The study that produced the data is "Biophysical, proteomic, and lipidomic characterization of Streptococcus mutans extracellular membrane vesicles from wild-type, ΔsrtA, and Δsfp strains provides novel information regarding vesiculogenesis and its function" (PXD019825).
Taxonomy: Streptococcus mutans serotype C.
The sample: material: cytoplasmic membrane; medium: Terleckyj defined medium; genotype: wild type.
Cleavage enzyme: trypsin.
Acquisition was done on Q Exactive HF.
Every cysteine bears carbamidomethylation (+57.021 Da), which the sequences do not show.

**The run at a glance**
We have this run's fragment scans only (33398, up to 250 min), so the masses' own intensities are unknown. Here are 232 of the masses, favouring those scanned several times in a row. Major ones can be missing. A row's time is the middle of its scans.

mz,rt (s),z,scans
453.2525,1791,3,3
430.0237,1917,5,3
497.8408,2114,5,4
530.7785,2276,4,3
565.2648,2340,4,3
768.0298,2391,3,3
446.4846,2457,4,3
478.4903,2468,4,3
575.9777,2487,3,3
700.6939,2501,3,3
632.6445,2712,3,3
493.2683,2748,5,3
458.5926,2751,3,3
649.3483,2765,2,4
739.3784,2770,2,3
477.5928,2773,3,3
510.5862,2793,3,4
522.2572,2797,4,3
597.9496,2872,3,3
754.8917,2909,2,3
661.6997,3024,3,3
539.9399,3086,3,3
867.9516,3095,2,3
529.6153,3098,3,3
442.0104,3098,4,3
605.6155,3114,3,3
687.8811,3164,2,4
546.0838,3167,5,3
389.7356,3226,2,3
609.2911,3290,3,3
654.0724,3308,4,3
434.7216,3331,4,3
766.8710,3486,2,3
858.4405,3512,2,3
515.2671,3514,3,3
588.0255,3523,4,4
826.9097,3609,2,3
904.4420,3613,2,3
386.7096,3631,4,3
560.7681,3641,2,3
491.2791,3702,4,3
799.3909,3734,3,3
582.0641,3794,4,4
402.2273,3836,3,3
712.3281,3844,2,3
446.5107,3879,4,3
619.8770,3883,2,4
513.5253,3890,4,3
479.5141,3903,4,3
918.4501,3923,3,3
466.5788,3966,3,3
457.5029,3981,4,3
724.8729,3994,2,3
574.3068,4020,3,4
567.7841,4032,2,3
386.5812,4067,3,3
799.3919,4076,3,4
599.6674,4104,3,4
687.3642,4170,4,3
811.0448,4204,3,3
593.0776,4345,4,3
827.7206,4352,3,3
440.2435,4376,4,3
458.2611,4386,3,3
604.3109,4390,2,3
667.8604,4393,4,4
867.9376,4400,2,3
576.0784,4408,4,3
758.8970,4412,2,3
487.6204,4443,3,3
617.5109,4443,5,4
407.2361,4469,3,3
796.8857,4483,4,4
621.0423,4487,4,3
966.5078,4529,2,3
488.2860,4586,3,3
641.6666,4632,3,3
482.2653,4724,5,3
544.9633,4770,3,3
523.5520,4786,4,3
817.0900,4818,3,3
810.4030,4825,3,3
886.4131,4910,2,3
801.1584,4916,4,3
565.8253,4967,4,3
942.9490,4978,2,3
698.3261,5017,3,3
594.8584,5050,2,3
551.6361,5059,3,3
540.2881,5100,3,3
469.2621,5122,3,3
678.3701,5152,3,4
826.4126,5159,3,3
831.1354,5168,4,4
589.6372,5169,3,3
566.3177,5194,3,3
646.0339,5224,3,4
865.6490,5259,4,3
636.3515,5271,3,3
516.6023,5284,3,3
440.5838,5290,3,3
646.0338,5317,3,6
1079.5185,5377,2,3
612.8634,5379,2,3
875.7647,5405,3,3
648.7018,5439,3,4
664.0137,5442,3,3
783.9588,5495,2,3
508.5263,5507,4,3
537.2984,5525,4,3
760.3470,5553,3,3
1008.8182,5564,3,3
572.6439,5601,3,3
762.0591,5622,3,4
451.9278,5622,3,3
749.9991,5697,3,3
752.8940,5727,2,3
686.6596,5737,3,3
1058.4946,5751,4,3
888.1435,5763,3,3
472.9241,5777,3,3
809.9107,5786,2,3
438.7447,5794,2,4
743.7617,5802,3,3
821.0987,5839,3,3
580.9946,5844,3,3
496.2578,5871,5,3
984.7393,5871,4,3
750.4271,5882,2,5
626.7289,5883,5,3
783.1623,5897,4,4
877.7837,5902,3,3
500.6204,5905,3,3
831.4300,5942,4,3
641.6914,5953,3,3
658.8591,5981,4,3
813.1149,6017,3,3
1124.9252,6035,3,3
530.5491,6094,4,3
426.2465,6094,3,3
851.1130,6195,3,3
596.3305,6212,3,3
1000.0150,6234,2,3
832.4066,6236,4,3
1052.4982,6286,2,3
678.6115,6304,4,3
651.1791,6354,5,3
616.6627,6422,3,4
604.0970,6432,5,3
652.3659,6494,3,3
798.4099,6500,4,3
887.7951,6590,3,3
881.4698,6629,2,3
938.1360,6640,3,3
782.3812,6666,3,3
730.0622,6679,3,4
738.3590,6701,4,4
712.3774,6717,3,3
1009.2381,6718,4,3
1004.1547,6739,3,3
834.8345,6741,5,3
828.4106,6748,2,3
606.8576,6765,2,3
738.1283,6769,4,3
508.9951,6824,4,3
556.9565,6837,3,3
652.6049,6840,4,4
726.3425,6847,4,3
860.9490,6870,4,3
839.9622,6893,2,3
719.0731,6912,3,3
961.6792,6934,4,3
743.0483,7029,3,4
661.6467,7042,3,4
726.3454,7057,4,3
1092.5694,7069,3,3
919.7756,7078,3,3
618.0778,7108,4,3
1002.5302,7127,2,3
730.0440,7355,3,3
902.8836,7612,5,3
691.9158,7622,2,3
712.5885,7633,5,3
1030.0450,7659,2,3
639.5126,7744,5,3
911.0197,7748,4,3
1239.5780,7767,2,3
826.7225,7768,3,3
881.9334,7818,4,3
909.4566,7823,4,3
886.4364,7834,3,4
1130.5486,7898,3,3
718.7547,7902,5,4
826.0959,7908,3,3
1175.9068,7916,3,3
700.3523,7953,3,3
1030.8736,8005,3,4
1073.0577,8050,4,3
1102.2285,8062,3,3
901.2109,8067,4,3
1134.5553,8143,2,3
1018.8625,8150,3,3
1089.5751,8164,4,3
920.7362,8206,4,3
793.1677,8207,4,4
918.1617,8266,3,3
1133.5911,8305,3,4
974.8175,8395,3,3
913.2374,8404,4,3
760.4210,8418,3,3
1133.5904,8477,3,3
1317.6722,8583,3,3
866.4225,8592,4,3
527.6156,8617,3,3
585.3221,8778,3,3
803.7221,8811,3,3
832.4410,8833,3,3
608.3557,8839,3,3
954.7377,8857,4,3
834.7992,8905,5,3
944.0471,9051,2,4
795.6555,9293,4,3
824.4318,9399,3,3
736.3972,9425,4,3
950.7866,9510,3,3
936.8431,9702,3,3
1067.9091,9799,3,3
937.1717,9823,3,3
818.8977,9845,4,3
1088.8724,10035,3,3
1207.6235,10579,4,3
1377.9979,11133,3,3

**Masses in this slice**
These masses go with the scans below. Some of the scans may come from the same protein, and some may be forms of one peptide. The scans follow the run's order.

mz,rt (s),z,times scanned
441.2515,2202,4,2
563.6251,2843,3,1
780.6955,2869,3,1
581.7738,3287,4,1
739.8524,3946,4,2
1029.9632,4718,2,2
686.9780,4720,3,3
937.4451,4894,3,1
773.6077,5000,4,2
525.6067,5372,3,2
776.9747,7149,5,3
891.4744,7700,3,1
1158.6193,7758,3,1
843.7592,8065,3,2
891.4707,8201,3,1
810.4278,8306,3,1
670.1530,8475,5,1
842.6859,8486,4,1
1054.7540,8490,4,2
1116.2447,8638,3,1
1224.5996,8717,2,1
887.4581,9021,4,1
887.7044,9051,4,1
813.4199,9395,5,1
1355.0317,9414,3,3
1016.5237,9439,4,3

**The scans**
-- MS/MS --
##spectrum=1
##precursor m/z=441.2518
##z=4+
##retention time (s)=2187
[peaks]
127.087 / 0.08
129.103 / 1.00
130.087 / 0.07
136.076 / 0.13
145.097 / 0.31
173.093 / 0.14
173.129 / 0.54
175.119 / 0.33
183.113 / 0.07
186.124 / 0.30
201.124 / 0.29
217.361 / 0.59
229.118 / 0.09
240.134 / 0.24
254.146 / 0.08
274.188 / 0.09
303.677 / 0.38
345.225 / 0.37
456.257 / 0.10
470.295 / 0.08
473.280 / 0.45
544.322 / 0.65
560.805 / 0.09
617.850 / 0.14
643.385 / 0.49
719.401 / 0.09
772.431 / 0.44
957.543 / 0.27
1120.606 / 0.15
Suggested sequence: ATVEKLYGKEVAQAVR
Match confidence: near certain, 99%
Other contenders: none in contention
From: Triosephosphate isomerase (tpiA, P72484)
Ion assignments: 175.12 y1+, 274.19 y2+, 345.23 y3+, 473.28 y4+, 544.32 y5+, 643.39 y6+, 772.43 y7+, 957.54 y9+, 1120.61 y10+, 560.81 y10++, 173.09 b2+, 456.26 y4-NH3+, 254.15 b3-H2O+, 145.10 a2+, 173.13 internal TV-CO, 183.11 internal TV-H2O, 186.12 internal GK, 201.12 internal TV, 229.12 internal VE, 470.30 internal VEKL, 136.08 immonium Y

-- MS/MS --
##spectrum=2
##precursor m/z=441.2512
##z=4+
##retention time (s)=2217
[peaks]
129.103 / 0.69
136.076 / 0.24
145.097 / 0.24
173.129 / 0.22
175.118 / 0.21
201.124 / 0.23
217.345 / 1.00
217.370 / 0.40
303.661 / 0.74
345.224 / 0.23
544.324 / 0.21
The same precursor as scan 1. Shared peaks include that scan's y1+, y3+ and y5+.
Suggested sequence: ATVEKLYGKEVAQAVR
Match confidence: toss-up, 60%
Other contenders: none in contention
From: Triosephosphate isomerase (tpiA, P72484), if the peptide is right
Ion assignments: 175.12 y1+, 345.22 y3+, 544.32 y5+, 145.10 a2+, 136.08 immonium Y

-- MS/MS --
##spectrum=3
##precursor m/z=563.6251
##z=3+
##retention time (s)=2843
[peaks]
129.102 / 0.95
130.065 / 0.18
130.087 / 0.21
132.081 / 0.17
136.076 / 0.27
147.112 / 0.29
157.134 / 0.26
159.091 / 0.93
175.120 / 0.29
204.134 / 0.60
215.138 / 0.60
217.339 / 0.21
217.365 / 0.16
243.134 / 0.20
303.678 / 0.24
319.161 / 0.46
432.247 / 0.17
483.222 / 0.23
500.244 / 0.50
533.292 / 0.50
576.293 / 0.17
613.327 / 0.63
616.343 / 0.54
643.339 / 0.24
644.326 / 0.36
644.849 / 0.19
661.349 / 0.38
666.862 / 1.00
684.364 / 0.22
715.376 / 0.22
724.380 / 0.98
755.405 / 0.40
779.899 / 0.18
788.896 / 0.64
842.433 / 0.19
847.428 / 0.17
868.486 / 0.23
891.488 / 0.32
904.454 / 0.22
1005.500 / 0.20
Suggested sequence: KADGQLATGWQTIDGK
Match confidence: near certain, 99%
Other contenders: none in contention
From: Glucan-binding protein A (gbpA, A0A060N4E7)
Ion assignments: 147.11 y1+, 204.13 y2+, 319.16 y3+, 432.25 y4+, 533.29 y5+, 661.35 y6+, 847.43 y7+, 904.45 y8+, 1005.50 y9+, 500.24 b5+, 613.33 b6+, 684.36 b7+, 842.43 b9+, 129.10 y1-H2O+, 130.09 y1-NH3+, 643.34 y6-H2O+, 644.33 y6-NH3+, 483.22 b5-NH3+, 215.14 internal TI, 159.09 immonium W

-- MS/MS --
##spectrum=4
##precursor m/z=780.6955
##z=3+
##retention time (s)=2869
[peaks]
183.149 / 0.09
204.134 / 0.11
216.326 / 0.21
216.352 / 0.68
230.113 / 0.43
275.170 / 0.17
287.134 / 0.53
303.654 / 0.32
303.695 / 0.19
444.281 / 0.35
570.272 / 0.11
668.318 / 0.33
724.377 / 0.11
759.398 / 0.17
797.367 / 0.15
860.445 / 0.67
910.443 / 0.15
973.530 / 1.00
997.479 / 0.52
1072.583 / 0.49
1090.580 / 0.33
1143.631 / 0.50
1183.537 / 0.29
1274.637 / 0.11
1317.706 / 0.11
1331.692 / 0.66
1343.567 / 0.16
Suggested sequence: HKM(+15.99)TPILCCGESLETYEAGK
Match confidence: very likely, 90%
Other contenders: none in contention
From: Triosephosphate isomerase (tpiA, P72484)
Ion assignments: 204.13 y2+, 275.17 y3+, 668.32 y6+, 797.37 y7+, 910.44 y8+, 1183.54 y11+, 724.38 b6+, 997.48 b8+, 1343.57 b11+, 570.27 b9-H2O++
Likely co-fragmented peptide: TQGMAVITSNNPSLK, 2+, precursor 780.91. Ions: 230.11 b2+, 287.13 b3+, 444.28 y4+, 860.45 y8+, 1072.58 y10+, 1143.63 y11+, 1331.69 y13+

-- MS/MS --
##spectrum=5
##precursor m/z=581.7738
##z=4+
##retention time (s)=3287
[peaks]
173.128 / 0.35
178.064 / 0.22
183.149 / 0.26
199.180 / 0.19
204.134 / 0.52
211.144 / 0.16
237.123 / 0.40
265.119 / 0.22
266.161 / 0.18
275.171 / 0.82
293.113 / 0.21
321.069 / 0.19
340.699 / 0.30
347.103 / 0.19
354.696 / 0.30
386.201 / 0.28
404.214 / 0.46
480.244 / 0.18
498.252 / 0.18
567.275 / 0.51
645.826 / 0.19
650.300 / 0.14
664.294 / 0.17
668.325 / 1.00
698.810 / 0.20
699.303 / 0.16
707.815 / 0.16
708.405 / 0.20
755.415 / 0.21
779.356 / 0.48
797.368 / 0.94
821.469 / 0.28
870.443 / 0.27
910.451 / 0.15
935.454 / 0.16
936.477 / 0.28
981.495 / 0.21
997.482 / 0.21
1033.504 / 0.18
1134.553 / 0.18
Compared with scan 4, the neutral mass is about 16.00 Da lighter. The peaks in common include scan 4's y2+, y3+, y6+, y7+ and y8+. Shifted by that mass: that scan's b8+ to 981.50.
Suggested sequence: HKMTPILCCGESLETYEAGK
Match confidence: near certain, 99%
Other contenders: none in contention
From: Triosephosphate isomerase (tpiA, P72484)
Ion assignments: 204.13 y2+, 275.17 y3+, 404.21 y4+, 567.28 y5+, 668.33 y6+, 797.37 y7+, 910.45 y8+, 997.48 y9+, 266.16 b2+, 498.25 b4+, 354.70 b6++, 821.47 b7+, 981.50 b8+, 707.82 b12++, 386.20 y4-H2O+, 779.36 y7-H2O+, 698.81 b12-H2O++, 699.30 b12-NH3++, 183.15 internal PI-CO, 211.14 internal PI, 237.12 internal TY-CO, 265.12 internal TY, 293.11 internal YE, 321.07 internal CC, 347.10 internal CGE

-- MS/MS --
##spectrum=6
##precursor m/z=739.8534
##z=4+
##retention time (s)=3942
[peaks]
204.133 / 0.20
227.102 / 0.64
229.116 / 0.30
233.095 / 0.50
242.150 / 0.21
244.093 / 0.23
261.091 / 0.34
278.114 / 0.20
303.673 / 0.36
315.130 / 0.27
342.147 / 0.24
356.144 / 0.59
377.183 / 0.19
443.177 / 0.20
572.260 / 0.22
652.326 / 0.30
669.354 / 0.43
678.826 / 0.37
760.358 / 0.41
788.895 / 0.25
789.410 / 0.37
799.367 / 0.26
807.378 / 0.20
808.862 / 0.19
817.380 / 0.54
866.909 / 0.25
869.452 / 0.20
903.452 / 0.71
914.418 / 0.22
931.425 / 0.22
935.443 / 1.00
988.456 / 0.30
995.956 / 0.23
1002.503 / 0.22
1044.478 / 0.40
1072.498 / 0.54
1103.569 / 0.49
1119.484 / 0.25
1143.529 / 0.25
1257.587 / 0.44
Suggested sequence: EMVEFSAQAYHQGEFVTVNNEDVKGK
Match confidence: toss-up, 60%
Other contenders: none in contention
From: Alkyl hydroperoxide reductase C (ahpC, O66265), if the peptide is right
Ion assignments: 204.13 y2+, 789.41 y7+, 903.45 y8+, 1103.57 y10+, 261.09 b2+, 342.15 b3-H2O+, 233.10 a2+, 315.13 internal QGE

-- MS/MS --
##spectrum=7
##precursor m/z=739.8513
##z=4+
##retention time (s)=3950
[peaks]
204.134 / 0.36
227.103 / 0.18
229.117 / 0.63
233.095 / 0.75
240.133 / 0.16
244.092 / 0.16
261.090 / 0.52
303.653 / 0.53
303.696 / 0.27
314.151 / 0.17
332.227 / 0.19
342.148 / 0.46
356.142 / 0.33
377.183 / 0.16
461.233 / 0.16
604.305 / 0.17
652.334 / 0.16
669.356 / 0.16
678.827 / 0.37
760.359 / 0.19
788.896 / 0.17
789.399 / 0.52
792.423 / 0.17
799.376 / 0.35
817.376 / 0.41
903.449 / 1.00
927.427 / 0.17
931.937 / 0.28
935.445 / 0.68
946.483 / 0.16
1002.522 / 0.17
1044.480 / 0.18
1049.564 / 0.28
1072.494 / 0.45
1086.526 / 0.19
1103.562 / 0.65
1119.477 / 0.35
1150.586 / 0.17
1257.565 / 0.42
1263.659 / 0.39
Suggested sequence: EMVEFSAQAYHQGEFVTVNNEDVKGK
Match confidence: very likely, 90%
Other contenders: none in contention
From: Alkyl hydroperoxide reductase C (ahpC, O66265)
Ion assignments: 204.13 y2+, 332.23 y3+, 789.40 y7+, 903.45 y8+, 1002.52 y9+, 1103.56 y10+, 261.09 b2+, 1086.53 y10-NH3+, 342.15 b3-H2O+, 233.10 a2+

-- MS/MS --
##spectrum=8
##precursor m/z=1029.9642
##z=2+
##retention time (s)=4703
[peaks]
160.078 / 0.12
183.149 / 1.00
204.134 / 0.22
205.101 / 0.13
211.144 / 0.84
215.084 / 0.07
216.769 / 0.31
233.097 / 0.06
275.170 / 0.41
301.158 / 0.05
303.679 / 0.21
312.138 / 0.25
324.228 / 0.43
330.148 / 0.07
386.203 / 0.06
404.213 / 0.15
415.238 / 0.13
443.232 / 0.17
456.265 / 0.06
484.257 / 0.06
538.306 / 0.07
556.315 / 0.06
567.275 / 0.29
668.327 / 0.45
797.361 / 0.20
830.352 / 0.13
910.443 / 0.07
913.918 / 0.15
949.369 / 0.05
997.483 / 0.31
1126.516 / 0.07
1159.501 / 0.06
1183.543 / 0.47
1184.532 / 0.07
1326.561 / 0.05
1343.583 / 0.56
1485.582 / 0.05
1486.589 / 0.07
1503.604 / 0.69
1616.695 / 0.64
Against scan 5, this peptide measures about 265.15 Da lighter. The peaks in common include scan 5's y2+, y3+, y4+, y5+, y6+, y7+, y8+ and y9+. Shifted by that mass: scan 5's b4+ to 233.10 (b2+ here), b7+ to 556.32 (b5+ here).
Suggested sequence: MTPILCCGESLETYEAGK
Match confidence: near certain, 99%
Other contenders: none in contention
From: Triosephosphate isomerase (tpiA, P72484)
Ion assignments: 204.13 y2+, 275.17 y3+, 404.21 y4+, 567.28 y5+, 668.33 y6+, 797.36 y7+, 910.44 y8+, 997.48 y9+, 1126.52 y10+, 1183.54 y11+, 1343.58 y12+, 1503.60 y13+, 1616.70 y14+, 913.92 y16++, 233.10 b2+, 330.15 b3+, 443.23 b4+, 556.32 b5+, 386.20 y4-H2O+, 1326.56 y12-NH3+, 1485.58 y13-H2O+, 1486.59 y13-NH3+, 215.08 b2-H2O+, 312.14 b3-H2O+, 538.31 b5-H2O+, 205.10 a2+, 415.24 a4+, 183.15 internal PI-CO, 211.14 internal PI, 324.23 internal PIL, 484.26 internal PILC

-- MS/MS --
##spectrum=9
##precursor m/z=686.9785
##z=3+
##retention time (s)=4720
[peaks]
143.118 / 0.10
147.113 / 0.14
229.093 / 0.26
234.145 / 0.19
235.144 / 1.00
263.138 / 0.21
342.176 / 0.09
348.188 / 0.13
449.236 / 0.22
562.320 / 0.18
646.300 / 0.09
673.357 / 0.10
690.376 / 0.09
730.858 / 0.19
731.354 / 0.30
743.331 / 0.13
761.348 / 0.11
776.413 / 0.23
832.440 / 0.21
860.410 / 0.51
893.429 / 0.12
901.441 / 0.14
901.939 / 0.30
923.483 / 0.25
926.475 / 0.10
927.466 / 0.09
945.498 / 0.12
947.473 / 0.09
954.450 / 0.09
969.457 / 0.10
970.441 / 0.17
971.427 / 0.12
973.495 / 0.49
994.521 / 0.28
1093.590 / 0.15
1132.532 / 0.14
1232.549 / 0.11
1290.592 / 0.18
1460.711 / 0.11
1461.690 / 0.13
Suggested sequence: MTPILCCGESLETYEAGK
Match confidence: toss-up, 60%
Other contenders: none in contention
From: Triosephosphate isomerase (tpiA, P72484), if the peptide is right
Ion assignments: 147.11 y1+, 893.43 y8-NH3+

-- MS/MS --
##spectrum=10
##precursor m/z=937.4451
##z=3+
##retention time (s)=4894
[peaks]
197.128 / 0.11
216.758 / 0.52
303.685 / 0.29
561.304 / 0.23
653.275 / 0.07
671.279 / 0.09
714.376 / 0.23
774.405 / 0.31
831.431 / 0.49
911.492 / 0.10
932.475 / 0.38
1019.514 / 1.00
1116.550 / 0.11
Suggested sequence: EIESETLSNLADSDSTVSTGGGVVESAR
Match confidence: toss-up, 60%
Other contenders: none in contention
From: Shikimate kinase (aroK, A0AAX1K5B1), if the peptide is right
Ion assignments: 561.30 y5+, 774.41 y8+, 831.43 y9+, 932.48 y10+, 1019.51 y11+, 1116.55 b10+, 671.28 b6-H2O+

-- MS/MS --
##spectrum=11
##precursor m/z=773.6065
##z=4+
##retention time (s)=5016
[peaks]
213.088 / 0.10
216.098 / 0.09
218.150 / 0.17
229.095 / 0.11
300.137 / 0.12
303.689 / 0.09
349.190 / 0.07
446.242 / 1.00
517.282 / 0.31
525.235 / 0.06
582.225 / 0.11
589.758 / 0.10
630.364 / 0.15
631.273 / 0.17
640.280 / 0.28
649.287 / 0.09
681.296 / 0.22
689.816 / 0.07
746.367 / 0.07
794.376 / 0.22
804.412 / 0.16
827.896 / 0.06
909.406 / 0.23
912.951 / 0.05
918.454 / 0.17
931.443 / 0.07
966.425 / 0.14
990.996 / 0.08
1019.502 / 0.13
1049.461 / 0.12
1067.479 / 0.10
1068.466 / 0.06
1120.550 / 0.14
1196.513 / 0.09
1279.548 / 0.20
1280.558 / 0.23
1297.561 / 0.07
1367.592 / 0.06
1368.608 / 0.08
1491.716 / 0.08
Suggested sequence: unassigned

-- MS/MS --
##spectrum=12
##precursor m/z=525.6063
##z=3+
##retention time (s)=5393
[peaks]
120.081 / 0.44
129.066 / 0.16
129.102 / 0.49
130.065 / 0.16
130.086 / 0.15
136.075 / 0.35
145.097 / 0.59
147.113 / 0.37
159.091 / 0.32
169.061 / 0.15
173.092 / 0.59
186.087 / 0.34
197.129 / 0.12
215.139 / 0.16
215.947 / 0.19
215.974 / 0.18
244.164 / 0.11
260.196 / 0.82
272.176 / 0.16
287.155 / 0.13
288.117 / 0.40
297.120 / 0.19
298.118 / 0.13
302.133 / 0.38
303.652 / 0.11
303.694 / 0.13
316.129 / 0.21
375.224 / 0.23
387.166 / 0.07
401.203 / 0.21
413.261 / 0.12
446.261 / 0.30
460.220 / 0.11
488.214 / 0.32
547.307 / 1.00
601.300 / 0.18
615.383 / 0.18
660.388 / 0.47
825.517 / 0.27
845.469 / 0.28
Suggested sequence: TAEWIEGQITADLK
Match confidence: near certain, 99%
Other contenders: none in contention
From: Triosephosphate isomerase (tpiA, P72484)
Ion assignments: 147.11 y1+, 260.20 y2+, 375.22 y3+, 446.26 y4+, 547.31 y5+, 660.39 y6+, 845.47 y8+, 173.09 b2+, 302.13 b3+, 488.21 b4+, 601.30 b5+, 129.10 y1-H2O+, 130.09 y1-NH3+, 145.10 a2+, 460.22 a4+, 186.09 internal GQ, 197.13 internal IT-H2O, 215.14 internal IT, 288.12 internal TAD, 298.12 internal EW-H2O, 316.13 internal EW, 387.17 internal AEW, 401.20 internal ITAD, 159.09 immonium W

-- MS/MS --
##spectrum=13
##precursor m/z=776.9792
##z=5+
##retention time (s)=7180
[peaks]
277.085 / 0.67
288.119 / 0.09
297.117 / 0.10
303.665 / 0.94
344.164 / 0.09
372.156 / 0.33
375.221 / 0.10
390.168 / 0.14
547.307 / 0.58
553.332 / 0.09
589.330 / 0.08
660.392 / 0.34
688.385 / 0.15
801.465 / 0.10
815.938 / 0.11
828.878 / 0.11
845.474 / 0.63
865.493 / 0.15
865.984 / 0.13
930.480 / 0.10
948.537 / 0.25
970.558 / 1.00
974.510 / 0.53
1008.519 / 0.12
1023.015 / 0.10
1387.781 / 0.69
Suggested sequence: HKMTPILCCGESLETYEAGKTAEWIEGQITADLK picked at isotope +1
Match confidence: toss-up, 60%
Other contenders: none in contention
From: Triosephosphate isomerase (tpiA, P72484), if the peptide is right
Ion assignments: 375.22 y3+, 547.31 y5+, 660.39 y6+, 845.47 y8+, 974.51 y9+, 828.88 b14++, 288.12 internal TAD

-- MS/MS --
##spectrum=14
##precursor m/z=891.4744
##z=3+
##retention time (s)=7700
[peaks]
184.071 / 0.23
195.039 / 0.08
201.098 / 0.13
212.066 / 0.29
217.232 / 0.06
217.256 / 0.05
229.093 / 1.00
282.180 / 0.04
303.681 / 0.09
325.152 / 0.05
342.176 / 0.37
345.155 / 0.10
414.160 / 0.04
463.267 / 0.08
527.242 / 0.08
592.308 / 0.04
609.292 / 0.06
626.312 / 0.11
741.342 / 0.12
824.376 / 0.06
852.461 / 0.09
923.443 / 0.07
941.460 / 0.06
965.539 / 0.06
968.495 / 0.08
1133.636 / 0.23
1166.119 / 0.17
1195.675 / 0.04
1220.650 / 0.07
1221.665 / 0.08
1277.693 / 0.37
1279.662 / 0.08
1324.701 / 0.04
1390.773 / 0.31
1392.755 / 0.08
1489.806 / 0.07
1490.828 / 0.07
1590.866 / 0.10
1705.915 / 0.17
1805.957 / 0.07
Suggested sequence: NNIPSNN(+0.98)LVDTVIGSPALFLEGMKK
Match confidence: toss-up, 40%
Other contenders: NNIPSN(+0.98)NLVDTVIGSPALFLEGMKK, long shot, 35%; NNIPSNNLVDTVIGSPALFLEGMKK picked at isotope +1, long shot, 10%
From: Triosephosphate isomerase (tpiA, P72484)
Ion assignments (best match): 463.27 y4+, 592.31 y5+, 852.46 y7+, 965.54 y8+, 1133.64 y10+, 1220.65 y11+, 1277.69 y12+, 1390.77 y13+, 1590.87 y15+, 1705.92 y16+, 1166.12 y22++, 1279.66 y24++, 229.09 b2+, 342.18 b3+, 212.07 b2-NH3+, 325.15 b3-NH3+, 201.10 a2+, 282.18 internal PAL, 414.16 internal PSNN(+0.98), 527.24 internal PSNN(+0.98)L, 626.31 internal PSNN(+0.98)LV

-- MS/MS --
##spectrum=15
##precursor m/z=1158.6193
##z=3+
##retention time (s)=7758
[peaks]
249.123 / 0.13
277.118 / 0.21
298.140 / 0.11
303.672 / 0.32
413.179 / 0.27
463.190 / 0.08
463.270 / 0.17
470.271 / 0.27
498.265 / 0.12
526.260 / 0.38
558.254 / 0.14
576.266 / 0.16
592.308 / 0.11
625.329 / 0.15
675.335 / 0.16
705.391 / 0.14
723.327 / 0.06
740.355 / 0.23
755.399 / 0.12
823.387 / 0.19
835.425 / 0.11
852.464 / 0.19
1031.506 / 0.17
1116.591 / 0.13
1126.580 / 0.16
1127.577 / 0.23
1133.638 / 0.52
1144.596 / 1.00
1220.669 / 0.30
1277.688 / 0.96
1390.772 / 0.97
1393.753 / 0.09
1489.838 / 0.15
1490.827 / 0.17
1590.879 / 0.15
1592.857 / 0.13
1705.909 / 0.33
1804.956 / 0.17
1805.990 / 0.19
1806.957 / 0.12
Suggested sequence: EFIDAVKNNIPSNNLVDTVIGSPALFLEGMKK
Match confidence: near certain, 99%
Other contenders: none in contention
From: Triosephosphate isomerase (tpiA, P72484)
Ion assignments: 463.27 y4+, 592.31 y5+, 705.39 y6+, 852.46 y7+, 1133.64 y10+, 1220.67 y11+, 1277.69 y12+, 1390.77 y13+, 1489.84 y14+, 1590.88 y15+, 1705.91 y16+, 1804.96 y17+, 277.12 b2+, 576.27 b5+, 675.34 b6+, 1031.51 b9+, 1144.60 b10+, 835.43 b15++, 1127.58 b21++, 1116.59 y10-NH3+, 558.25 b5-H2O+, 1126.58 b10-H2O+, 249.12 a2+, 413.18 internal PSNN, 470.27 internal KNNI, 526.26 internal PSNNL, 625.33 internal PSNNLV

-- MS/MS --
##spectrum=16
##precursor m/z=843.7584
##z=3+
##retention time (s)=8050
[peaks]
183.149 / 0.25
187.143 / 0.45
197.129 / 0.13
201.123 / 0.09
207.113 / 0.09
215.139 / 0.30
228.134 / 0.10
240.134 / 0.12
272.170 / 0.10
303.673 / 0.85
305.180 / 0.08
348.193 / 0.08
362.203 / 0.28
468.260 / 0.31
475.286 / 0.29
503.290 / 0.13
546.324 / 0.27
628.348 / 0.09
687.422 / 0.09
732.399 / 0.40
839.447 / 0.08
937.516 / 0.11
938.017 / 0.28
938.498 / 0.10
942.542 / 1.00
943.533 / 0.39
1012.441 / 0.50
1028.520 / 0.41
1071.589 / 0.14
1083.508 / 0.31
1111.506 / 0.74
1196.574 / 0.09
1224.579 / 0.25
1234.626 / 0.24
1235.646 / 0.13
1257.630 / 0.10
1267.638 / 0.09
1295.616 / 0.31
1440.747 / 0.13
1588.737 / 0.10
Suggested sequence: GLSAEQVSSMVIAYEPIWAIGTGK with a sodium ion in place of a proton (+21.982 Da) (unlocalised)
Match confidence: toss-up, 40%
Other contenders: none in contention
From: Triosephosphate isomerase (tpiA, P72484), if the peptide is right
Ion assignments: 305.18 y3+, 362.20 y4+, 475.29 y5+, 546.32 y6+, 732.40 y7+, 942.54 y9+, 1071.59 y10+, 1234.63 y11+, 1012.44 b10+, 1111.51 b11+, 1224.58 b12+, 1295.62 b13+, 240.13 b3-H2O+, 1083.51 a11+, 1267.64 a13+, 201.12 internal LS, 228.13 internal QV, 348.19 internal IAY, 468.26 internal PIWA

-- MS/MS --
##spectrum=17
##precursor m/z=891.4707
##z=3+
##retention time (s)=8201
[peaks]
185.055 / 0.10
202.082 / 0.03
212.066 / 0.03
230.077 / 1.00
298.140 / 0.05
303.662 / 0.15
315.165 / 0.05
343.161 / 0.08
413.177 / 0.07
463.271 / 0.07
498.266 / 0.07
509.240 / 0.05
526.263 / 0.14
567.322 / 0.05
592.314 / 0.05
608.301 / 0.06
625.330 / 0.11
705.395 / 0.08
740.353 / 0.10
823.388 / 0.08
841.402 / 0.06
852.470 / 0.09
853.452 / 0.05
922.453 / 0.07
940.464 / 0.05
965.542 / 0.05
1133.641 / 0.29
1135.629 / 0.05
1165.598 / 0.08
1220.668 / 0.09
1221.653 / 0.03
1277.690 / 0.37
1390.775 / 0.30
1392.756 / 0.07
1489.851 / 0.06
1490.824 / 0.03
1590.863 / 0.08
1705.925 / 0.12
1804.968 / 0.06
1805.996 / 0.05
Compared with scan 15, the neutral mass is about 801.45 Da lighter. Shared peaks include that scan's y10+, y11+, y12+, y13+, y14+, y15+, y16+ and y17+.
Suggested sequence: NN(+0.98)IPSNNLVDTVIGSPALFLEGMKK
Match confidence: toss-up, 55%
Other contenders: N(+0.98)NIPSNNLVDTVIGSPALFLEGMKK, toss-up, 45%
Too few site-determining ions to place the modification firmly.
From: Triosephosphate isomerase (tpiA, P72484)
Ion assignments (best match): 463.27 y4+, 592.31 y5+, 705.40 y6+, 852.47 y7+, 965.54 y8+, 1133.64 y10+, 567.32 y10++, 1220.67 y11+, 1277.69 y12+, 1390.78 y13+, 1489.85 y14+, 1590.86 y15+, 1705.93 y16+, 853.45 y16++, 1804.97 y17+, 230.08 b2+, 343.16 b3+, 212.07 b2-H2O+, 509.24 b5-H2O+, 202.08 a2+, 315.17 a3+, 413.18 internal PSNN, 526.26 internal PSNNL, 625.33 internal PSNNLV

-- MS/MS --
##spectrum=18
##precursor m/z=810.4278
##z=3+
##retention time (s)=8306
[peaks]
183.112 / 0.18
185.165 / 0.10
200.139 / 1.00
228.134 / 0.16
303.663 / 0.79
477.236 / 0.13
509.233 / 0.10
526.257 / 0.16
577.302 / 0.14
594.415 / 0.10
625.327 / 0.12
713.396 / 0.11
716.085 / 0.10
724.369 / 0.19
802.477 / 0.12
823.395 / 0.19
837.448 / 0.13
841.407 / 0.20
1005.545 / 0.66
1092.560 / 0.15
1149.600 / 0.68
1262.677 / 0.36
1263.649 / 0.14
Suggested sequence: NIPSNNLVDTVIGSPALFLEGMK
Match confidence: very likely, 90%
Other contenders: none in contention
From: Triosephosphate isomerase (tpiA, P72484)
Ion assignments: 577.30 y5+, 724.37 y6+, 837.45 y7+, 1005.55 y9+, 1092.56 y10+, 1149.60 y11+, 1262.68 y12+, 228.13 b2+, 526.26 b5+, 509.23 b5-NH3+, 1263.65 b12-NH3+, 200.14 a2+, 625.33 internal PSNNLV

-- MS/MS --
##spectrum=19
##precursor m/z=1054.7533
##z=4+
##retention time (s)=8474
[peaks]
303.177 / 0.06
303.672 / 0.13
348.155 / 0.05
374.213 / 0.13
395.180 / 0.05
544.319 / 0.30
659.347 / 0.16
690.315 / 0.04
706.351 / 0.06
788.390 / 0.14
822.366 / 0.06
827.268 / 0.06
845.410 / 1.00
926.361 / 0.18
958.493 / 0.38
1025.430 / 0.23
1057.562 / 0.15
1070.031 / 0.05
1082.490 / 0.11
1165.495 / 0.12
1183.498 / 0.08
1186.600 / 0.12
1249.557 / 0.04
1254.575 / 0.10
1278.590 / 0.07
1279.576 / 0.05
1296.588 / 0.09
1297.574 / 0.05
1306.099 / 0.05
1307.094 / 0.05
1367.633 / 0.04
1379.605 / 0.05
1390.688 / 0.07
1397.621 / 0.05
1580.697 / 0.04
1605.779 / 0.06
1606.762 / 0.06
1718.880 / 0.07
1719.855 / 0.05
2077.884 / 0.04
Suggested sequence: AWHDDSDVVGTITYTMIGDPSHVLSQGFEVLGEDGLAQR
Match confidence: near certain, 99%
Other contenders: none in contention
From: Alkyl hydroperoxide reductase C (ahpC, O66265)
Ion assignments: 303.18 y2+, 374.21 y3+, 544.32 y5+, 659.35 y6+, 788.39 y7+, 845.41 y8+, 958.49 y9+, 1057.56 y10+, 1186.60 y11+, 1390.69 y13+, 1605.78 y15+, 1718.88 y16+, 1070.03 y20++, 395.18 b3+, 926.36 b8+, 1025.43 b9+, 1183.50 b11+, 1296.59 b12+, 1397.62 b13+, 2077.88 b19+, 1249.56 b23++, 1306.10 b24++, 1165.50 b11-H2O+, 1278.59 b12-H2O+, 1379.61 b13-H2O+, 690.32 b13-H2O++, 822.37 b15-H2O++

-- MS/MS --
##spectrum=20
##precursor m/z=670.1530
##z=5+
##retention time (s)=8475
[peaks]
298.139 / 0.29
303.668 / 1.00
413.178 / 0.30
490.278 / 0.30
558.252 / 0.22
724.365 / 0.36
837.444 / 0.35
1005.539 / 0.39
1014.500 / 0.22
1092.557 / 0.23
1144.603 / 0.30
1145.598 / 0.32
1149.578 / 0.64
Suggested sequence: EFIDAVKNNIPSNNLVDTVIGSPALFLEGMK picked at isotope +1
Match confidence: toss-up, 45%
Other contenders: EFIDAVKNNIPSNN(+0.98)LVDTVIGSPALFLEGMK, long shot, 5%; EFIDAVKNNIPSN(+0.98)NLVDTVIGSPALFLEGMK, long shot, 5%
Either deamidation, or the instrument picked a heavier isotope.
From: Triosephosphate isomerase (tpiA, P72484), if the peptide is right
Ion assignments (best match): 724.37 y6+, 837.44 y7+, 1005.54 y9+, 1092.56 y10+, 1149.58 y11+, 1144.60 b10+, 558.25 b5-H2O+, 1014.50 b9-NH3+, 1145.60 b10+ 13C

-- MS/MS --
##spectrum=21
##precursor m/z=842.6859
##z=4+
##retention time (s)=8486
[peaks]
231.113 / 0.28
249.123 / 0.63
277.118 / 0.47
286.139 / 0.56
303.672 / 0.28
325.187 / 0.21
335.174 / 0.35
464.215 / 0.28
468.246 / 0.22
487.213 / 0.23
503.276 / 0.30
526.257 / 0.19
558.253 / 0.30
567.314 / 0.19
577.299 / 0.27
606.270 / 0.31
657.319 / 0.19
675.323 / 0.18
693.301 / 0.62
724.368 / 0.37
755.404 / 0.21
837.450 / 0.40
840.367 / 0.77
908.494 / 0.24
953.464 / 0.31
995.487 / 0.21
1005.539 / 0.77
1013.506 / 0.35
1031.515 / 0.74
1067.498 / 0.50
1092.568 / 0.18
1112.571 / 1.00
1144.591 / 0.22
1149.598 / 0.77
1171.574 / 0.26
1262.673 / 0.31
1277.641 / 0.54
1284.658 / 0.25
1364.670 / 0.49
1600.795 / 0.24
Relative to scan 15, this peptide measures about 106.12 Da lighter. Shared peaks include scan 15's b2+, b6+, b9+ and b10+.
Suggested sequence: EFIDAVKNNIPSNNLVDTVIGSPALFLEGMK with a sodium ion in place of a proton (+21.982 Da) (unlocalised)
Match confidence: very likely, 90%
Other contenders: none in contention
From: Triosephosphate isomerase (tpiA, P72484)
Ion assignments: 335.17 y3+, 464.22 y4+, 577.30 y5+, 724.37 y6+, 837.45 y7+, 908.49 y8+, 1005.54 y9+, 503.28 y9++, 1092.57 y10+, 1149.60 y11+, 1262.67 y12+, 1112.57 y21++, 277.12 b2+, 675.32 b6+, 1031.52 b9+, 1144.59 b10+, 953.46 b17++, 487.21 b4-H2O+, 558.25 b5-H2O+, 657.32 b6-H2O+, 1013.51 b9-H2O+, 995.49 b18-NH3++, 249.12 a2+, 286.14 internal DAV, 325.19 internal NIP, 526.26 internal PSNNL

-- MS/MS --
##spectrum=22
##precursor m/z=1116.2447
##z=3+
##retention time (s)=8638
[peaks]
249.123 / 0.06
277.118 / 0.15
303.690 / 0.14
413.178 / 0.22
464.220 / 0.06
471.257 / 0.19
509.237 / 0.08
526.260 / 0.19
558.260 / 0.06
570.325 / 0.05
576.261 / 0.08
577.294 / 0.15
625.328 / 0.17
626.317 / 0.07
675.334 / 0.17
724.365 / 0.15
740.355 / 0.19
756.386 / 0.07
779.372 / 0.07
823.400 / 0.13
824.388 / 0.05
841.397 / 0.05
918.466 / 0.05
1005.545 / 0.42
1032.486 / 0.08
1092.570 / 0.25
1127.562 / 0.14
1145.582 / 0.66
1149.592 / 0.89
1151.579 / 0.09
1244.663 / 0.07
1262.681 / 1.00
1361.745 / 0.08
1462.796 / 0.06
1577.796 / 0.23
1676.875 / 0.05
Compared with scan 21, the neutral mass is about 21.00 Da lighter. Recurring here: that scan's b6+, y4+, y5+, y6+, y9+, y10+, y11+ and y12+.
Suggested sequence: EFIDAVKN(+0.98)NIPSNNLVDTVIGSPALFLEGMK
Match confidence: likely, 65%
Other contenders: EFIDAVKNN(+0.98)IPSNNLVDTVIGSPALFLEGMK, long shot, 35%
Too few site-determining ions to place the modification firmly.
From: Triosephosphate isomerase (tpiA, P72484)
Ion assignments (best match): 464.22 y4+, 577.29 y5+, 724.37 y6+, 1005.55 y9+, 1092.57 y10+, 1149.59 y11+, 1262.68 y12+, 1361.75 y13+, 1462.80 y14+, 1577.80 y15+, 1676.88 y16+, 277.12 b2+, 576.26 b5+, 675.33 b6+, 918.47 b8+, 1032.49 b9+, 1145.58 b10+, 779.37 b14++, 1244.66 y12-H2O+, 558.26 b5-H2O+, 1127.56 b10-H2O+, 249.12 a2+, 413.18 internal PSNN, 471.26 internal KN(+0.98)NI, 526.26 internal PSNNL, 625.33 internal PSNNLV

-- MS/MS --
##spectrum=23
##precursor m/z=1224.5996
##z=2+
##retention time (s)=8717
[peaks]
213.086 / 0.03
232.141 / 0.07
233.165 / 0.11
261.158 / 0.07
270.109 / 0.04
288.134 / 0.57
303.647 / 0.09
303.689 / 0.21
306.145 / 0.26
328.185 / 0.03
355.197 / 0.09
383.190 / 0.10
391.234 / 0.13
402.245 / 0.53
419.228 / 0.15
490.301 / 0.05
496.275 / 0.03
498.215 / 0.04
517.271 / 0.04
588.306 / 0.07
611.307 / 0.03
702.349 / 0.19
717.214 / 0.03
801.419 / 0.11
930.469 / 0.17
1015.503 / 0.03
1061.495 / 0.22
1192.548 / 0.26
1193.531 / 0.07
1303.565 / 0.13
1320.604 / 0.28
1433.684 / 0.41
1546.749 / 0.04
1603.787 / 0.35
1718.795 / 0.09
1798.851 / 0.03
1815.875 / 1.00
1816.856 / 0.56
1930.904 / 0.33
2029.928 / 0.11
Suggested sequence: GTFIVDPDGIIQMMEVNADGIGR
Match confidence: near certain, 99%
Other contenders: none in contention
From: Alkyl hydroperoxide reductase C (ahpC, O66265)
Ion assignments: 232.14 y2+, 402.25 y4+, 517.27 y5+, 588.31 y6+, 702.35 y7+, 801.42 y8+, 930.47 y9+, 1061.50 y10+, 1192.55 y11+, 1320.60 y12+, 1433.68 y13+, 1546.75 y14+, 1603.79 y15+, 1718.80 y16+, 1815.88 y17+, 1930.90 y18+, 2029.93 y19+, 306.15 b3+, 419.23 b4+, 1015.50 b10+, 1303.57 y12-NH3+, 1798.85 y17-NH3+, 288.13 b3-H2O+, 391.23 a4+, 213.09 internal DP, 233.17 internal FI-CO, 261.16 internal FI, 270.11 internal PDG, 328.19 internal IVD, 383.19 internal PDGI, 496.28 internal PDGII

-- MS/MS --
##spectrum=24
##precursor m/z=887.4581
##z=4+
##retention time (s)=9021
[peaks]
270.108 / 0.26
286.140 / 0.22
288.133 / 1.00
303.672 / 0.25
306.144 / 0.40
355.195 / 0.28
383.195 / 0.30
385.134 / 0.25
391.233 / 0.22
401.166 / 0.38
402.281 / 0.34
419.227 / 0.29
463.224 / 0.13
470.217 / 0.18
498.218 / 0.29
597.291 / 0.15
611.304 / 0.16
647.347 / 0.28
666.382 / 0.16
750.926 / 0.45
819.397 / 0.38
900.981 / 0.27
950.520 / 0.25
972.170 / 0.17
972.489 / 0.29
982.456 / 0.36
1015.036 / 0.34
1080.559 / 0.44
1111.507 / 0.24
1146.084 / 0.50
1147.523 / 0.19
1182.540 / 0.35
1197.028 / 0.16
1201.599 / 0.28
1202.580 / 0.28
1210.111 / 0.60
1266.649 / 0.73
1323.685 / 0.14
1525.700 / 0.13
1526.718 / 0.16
Suggested sequence: GTFIVDPDGIIQMMEVNADGIGRDASTLIDKVR
Match confidence: very likely, 90%
Other contenders: none in contention
From: Alkyl hydroperoxide reductase C (ahpC, O66265)
Ion assignments: 402.28 y3+, 750.93 y14++, 900.98 y17++, 950.52 y18++, 1015.04 y19++, 1080.56 y20++, 1146.08 y21++, 1210.11 y22++, 1266.65 y23++, 972.17 y27+++, 306.14 b3+, 419.23 b4+, 1201.60 y22-NH3++, 288.13 b3-H2O+, 391.23 a4+, 270.11 internal PDG, 286.14 internal DGI, 383.20 internal PDGI, 385.13 internal DPDG

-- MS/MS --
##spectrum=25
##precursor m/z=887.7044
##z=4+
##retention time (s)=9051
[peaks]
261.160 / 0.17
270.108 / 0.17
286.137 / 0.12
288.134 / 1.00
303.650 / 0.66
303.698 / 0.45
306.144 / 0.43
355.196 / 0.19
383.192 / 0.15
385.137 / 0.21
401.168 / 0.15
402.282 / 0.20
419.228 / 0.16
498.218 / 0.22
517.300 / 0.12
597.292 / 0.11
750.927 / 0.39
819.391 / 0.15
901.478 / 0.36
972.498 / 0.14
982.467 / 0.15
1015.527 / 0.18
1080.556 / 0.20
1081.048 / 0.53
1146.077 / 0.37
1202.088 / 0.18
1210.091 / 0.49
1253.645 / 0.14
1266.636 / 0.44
Suggested sequence: GTFIVDPDGIIQMMEVNADGIGRDASTLIDKVR picked at isotope +1
Match confidence: likely, 80%
Other contenders: GTFIVDPDGIIQMMEVN(+0.98)ADGIGRDASTLIDKVR, long shot, 5%
Either deamidation, or the instrument picked a heavier isotope.
From: Alkyl hydroperoxide reductase C (ahpC, O66265)
Ion assignments (best match): 402.28 y3+, 750.93 y14++, 1080.56 y20++, 1146.08 y21++, 1266.64 y23++, 901.48 y25+++, 306.14 b3+, 419.23 b4+, 288.13 b3-H2O+, 261.16 internal FI, 270.11 internal PDG, 286.14 internal DGI, 383.19 internal PDGI, 385.14 internal DPDG, 1081.05 y20++ 13C

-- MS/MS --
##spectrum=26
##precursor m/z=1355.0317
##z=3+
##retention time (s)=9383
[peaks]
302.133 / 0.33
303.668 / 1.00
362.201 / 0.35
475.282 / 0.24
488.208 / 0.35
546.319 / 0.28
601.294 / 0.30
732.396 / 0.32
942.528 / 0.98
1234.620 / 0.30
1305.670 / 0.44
Relative to scan 12, this peptide measures about 2488.28 Da heavier. Shared peaks include that scan's b3+, b4+ and b5+.
Suggested sequence: TAEWIEGQITADLKGLSAEQVSSMVIAYEPIWAIGTGK
Match confidence: toss-up, 60%
Other contenders: none in contention
From: Triosephosphate isomerase (tpiA, P72484), if the peptide is right
Ion assignments: 362.20 y4+, 475.28 y5+, 546.32 y6+, 732.40 y7+, 942.53 y9+, 1305.67 y12+, 302.13 b3+, 488.21 b4+, 601.29 b5+

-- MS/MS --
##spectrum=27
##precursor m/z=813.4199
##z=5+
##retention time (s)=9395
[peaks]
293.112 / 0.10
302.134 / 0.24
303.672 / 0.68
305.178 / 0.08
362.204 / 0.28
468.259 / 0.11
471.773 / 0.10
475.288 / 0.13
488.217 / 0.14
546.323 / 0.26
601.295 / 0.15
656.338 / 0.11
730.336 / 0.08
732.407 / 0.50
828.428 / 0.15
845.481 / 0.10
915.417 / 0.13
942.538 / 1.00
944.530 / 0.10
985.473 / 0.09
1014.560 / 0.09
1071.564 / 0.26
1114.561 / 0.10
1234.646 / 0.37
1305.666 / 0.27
Against scan 12, this peptide measures about 2488.27 Da heavier. The peaks in common include that scan's b3+, b4+ and b5+.
Suggested sequence: TAEWIEGQITADLKGLSAEQVSSMVIAYEPIWAIGTGK
Match confidence: very likely, 90%
Other contenders: none in contention
From: Triosephosphate isomerase (tpiA, P72484)
Ion assignments: 305.18 y3+, 362.20 y4+, 475.29 y5+, 546.32 y6+, 732.41 y7+, 845.48 y8+, 942.54 y9+, 471.77 y9++, 1071.56 y10+, 1234.65 y11+, 1305.67 y12+, 302.13 b3+, 488.22 b4+, 601.30 b5+, 730.34 b6+, 915.42 b8+, 293.11 internal YE, 468.26 internal PIWA

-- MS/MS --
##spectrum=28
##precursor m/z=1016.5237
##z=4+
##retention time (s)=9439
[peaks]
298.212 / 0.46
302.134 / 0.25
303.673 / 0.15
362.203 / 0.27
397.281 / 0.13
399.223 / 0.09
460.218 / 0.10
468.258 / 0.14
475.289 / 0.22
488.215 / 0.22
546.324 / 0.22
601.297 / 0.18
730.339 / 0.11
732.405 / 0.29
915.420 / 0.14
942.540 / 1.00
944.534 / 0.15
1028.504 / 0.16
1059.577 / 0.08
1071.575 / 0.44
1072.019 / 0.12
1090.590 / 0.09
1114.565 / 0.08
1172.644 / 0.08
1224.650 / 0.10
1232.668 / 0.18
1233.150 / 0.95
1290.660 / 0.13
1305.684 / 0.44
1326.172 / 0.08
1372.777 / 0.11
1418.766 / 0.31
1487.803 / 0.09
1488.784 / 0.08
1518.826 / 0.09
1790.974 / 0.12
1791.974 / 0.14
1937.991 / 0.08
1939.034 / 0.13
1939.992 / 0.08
Same neutral mass as scan 27, at another charge. Shared peaks include that scan's b8+, y4+, y5+, y6+, y7+, y9+, y10+ and y12+.
Suggested sequence: TAEWIEGQITADLKGLSAEQVSSMVIAYEPIWAIGTGK
Match confidence: very likely, 90%
Other contenders: none in contention
From: Triosephosphate isomerase (tpiA, P72484)
Ion assignments: 362.20 y4+, 475.29 y5+, 546.32 y6+, 732.41 y7+, 942.54 y9+, 1071.58 y10+, 1305.68 y12+, 1418.77 y13+, 302.13 b3+, 488.22 b4+, 601.30 b5+, 730.34 b6+, 915.42 b8+, 1028.50 b9+, 460.22 a4+, 468.26 internal PIWA

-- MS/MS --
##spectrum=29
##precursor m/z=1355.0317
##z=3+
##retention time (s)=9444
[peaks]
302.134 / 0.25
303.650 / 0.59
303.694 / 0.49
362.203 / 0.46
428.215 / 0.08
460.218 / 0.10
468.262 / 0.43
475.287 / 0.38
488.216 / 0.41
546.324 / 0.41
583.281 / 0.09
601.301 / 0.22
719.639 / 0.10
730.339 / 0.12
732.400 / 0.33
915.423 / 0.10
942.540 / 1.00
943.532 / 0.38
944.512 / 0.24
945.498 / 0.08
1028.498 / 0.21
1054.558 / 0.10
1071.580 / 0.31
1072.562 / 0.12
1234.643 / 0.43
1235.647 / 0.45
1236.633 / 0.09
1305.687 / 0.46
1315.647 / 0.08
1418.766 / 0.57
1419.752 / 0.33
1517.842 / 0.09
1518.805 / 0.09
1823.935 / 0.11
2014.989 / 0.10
Same neutral mass as scan 28, in a different charge state and at about the same time. Recurring here: that scan's y4+, y5+, y6+, y7+, y9+, y10+, y12+ and y13+.
Suggested sequence: TAEWIEGQITADLKGLSAEQVSSMVIAYEPIWAIGTGK
Match confidence: very likely, 90%
Other contenders: none in contention
From: Triosephosphate isomerase (tpiA, P72484)
Ion assignments: 362.20 y4+, 475.29 y5+, 546.32 y6+, 732.40 y7+, 942.54 y9+, 1071.58 y10+, 1234.64 y11+, 1305.69 y12+, 1418.77 y13+, 1517.84 y14+, 302.13 b3+, 488.22 b4+, 601.30 b5+, 730.34 b6+, 915.42 b8+, 1028.50 b9+, 1054.56 y10-NH3+, 583.28 b5-H2O+, 460.22 a4+, 428.22 internal IEGQ, 468.26 internal PIWA, 1235.65 y11+ 13C

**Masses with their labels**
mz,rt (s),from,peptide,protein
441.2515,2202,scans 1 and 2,ATVEKLYGKEVAQAVR,tpiA
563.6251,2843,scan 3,KADGQLATGWQTIDGK,gbpA
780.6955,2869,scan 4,HKM(+15.99)TPILCCGESLETYEAGK,tpiA
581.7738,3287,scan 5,HKMTPILCCGESLETYEAGK,tpiA
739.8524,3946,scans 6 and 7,EMVEFSAQAYHQGEFVTVNNEDVKGK,ahpC
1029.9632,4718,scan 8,MTPILCCGESLETYEAGK,tpiA
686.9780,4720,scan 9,MTPILCCGESLETYEAGK (uncertain),"tpiA, if the peptide is right"
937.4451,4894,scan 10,EIESETLSNLADSDSTVSTGGGVVESAR (uncertain),"aroK, if the peptide is right"
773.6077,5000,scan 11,unknown,-
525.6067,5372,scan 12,TAEWIEGQITADLK,tpiA
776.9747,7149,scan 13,HKMTPILCCGESLETYEAGKTAEWIEGQITADLK picked at isotope +1 (uncertain),"tpiA, if the peptide is right"
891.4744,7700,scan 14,NNIPSNN(+0.98)LVDTVIGSPALFLEGMKK (modification uncertain),tpiA
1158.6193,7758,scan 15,EFIDAVKNNIPSNNLVDTVIGSPALFLEGMKK,tpiA
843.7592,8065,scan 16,GLSAEQVSSMVIAYEPIWAIGTGK with a sodium ion in place of a proton (+21.982 Da); the site is not settled (only a guess),"tpiA, if the peptide is right"
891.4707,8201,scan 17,NN(+0.98)IPSNNLVDTVIGSPALFLEGMKK (site uncertain),tpiA
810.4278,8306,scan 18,NIPSNNLVDTVIGSPALFLEGMK,tpiA
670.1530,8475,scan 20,EFIDAVKNNIPSNNLVDTVIGSPALFLEGMK picked at isotope +1 (only a guess),"tpiA, if the peptide is right"
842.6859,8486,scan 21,EFIDAVKNNIPSNNLVDTVIGSPALFLEGMK with a sodium ion in place of a proton (+21.982 Da) (unlocalised),tpiA
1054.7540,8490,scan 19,AWHDDSDVVGTITYTMIGDPSHVLSQGFEVLGEDGLAQR,ahpC
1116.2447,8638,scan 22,EFIDAVKN(+0.98)NIPSNNLVDTVIGSPALFLEGMK (site uncertain),tpiA
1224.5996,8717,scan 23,GTFIVDPDGIIQMMEVNADGIGR,ahpC
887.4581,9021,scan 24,GTFIVDPDGIIQMMEVNADGIGRDASTLIDKVR,ahpC
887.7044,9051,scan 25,GTFIVDPDGIIQMMEVNADGIGRDASTLIDKVR picked at isotope +1 (uncertain),ahpC
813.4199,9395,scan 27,TAEWIEGQITADLKGLSAEQVSSMVIAYEPIWAIGTGK,tpiA
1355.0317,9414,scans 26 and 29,TAEWIEGQITADLKGLSAEQVSSMVIAYEPIWAIGTGK,tpiA
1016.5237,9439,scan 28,TAEWIEGQITADLKGLSAEQVSSMVIAYEPIWAIGTGK,tpiA

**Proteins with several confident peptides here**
- Scans 1, 4, 5, 8, 12, 14, 15, 17, 18, 21, 22, 27, 28 and 29: 9 peptides of Triosephosphate isomerase (tpiA, P72484). These scans cover residues 22-53, 120-177 and 193-208 of its 252 residues. Scans 2, 9, 13, 16, 20 and 26 may belong here too.
- Scans 7, 19, 23, 24 and 25: 4 peptides of Alkyl hydroperoxide reductase C (ahpC, O66265). These scans cover residues 7-32 and 81-152 of its 186 residues. Scan 6 may belong here too.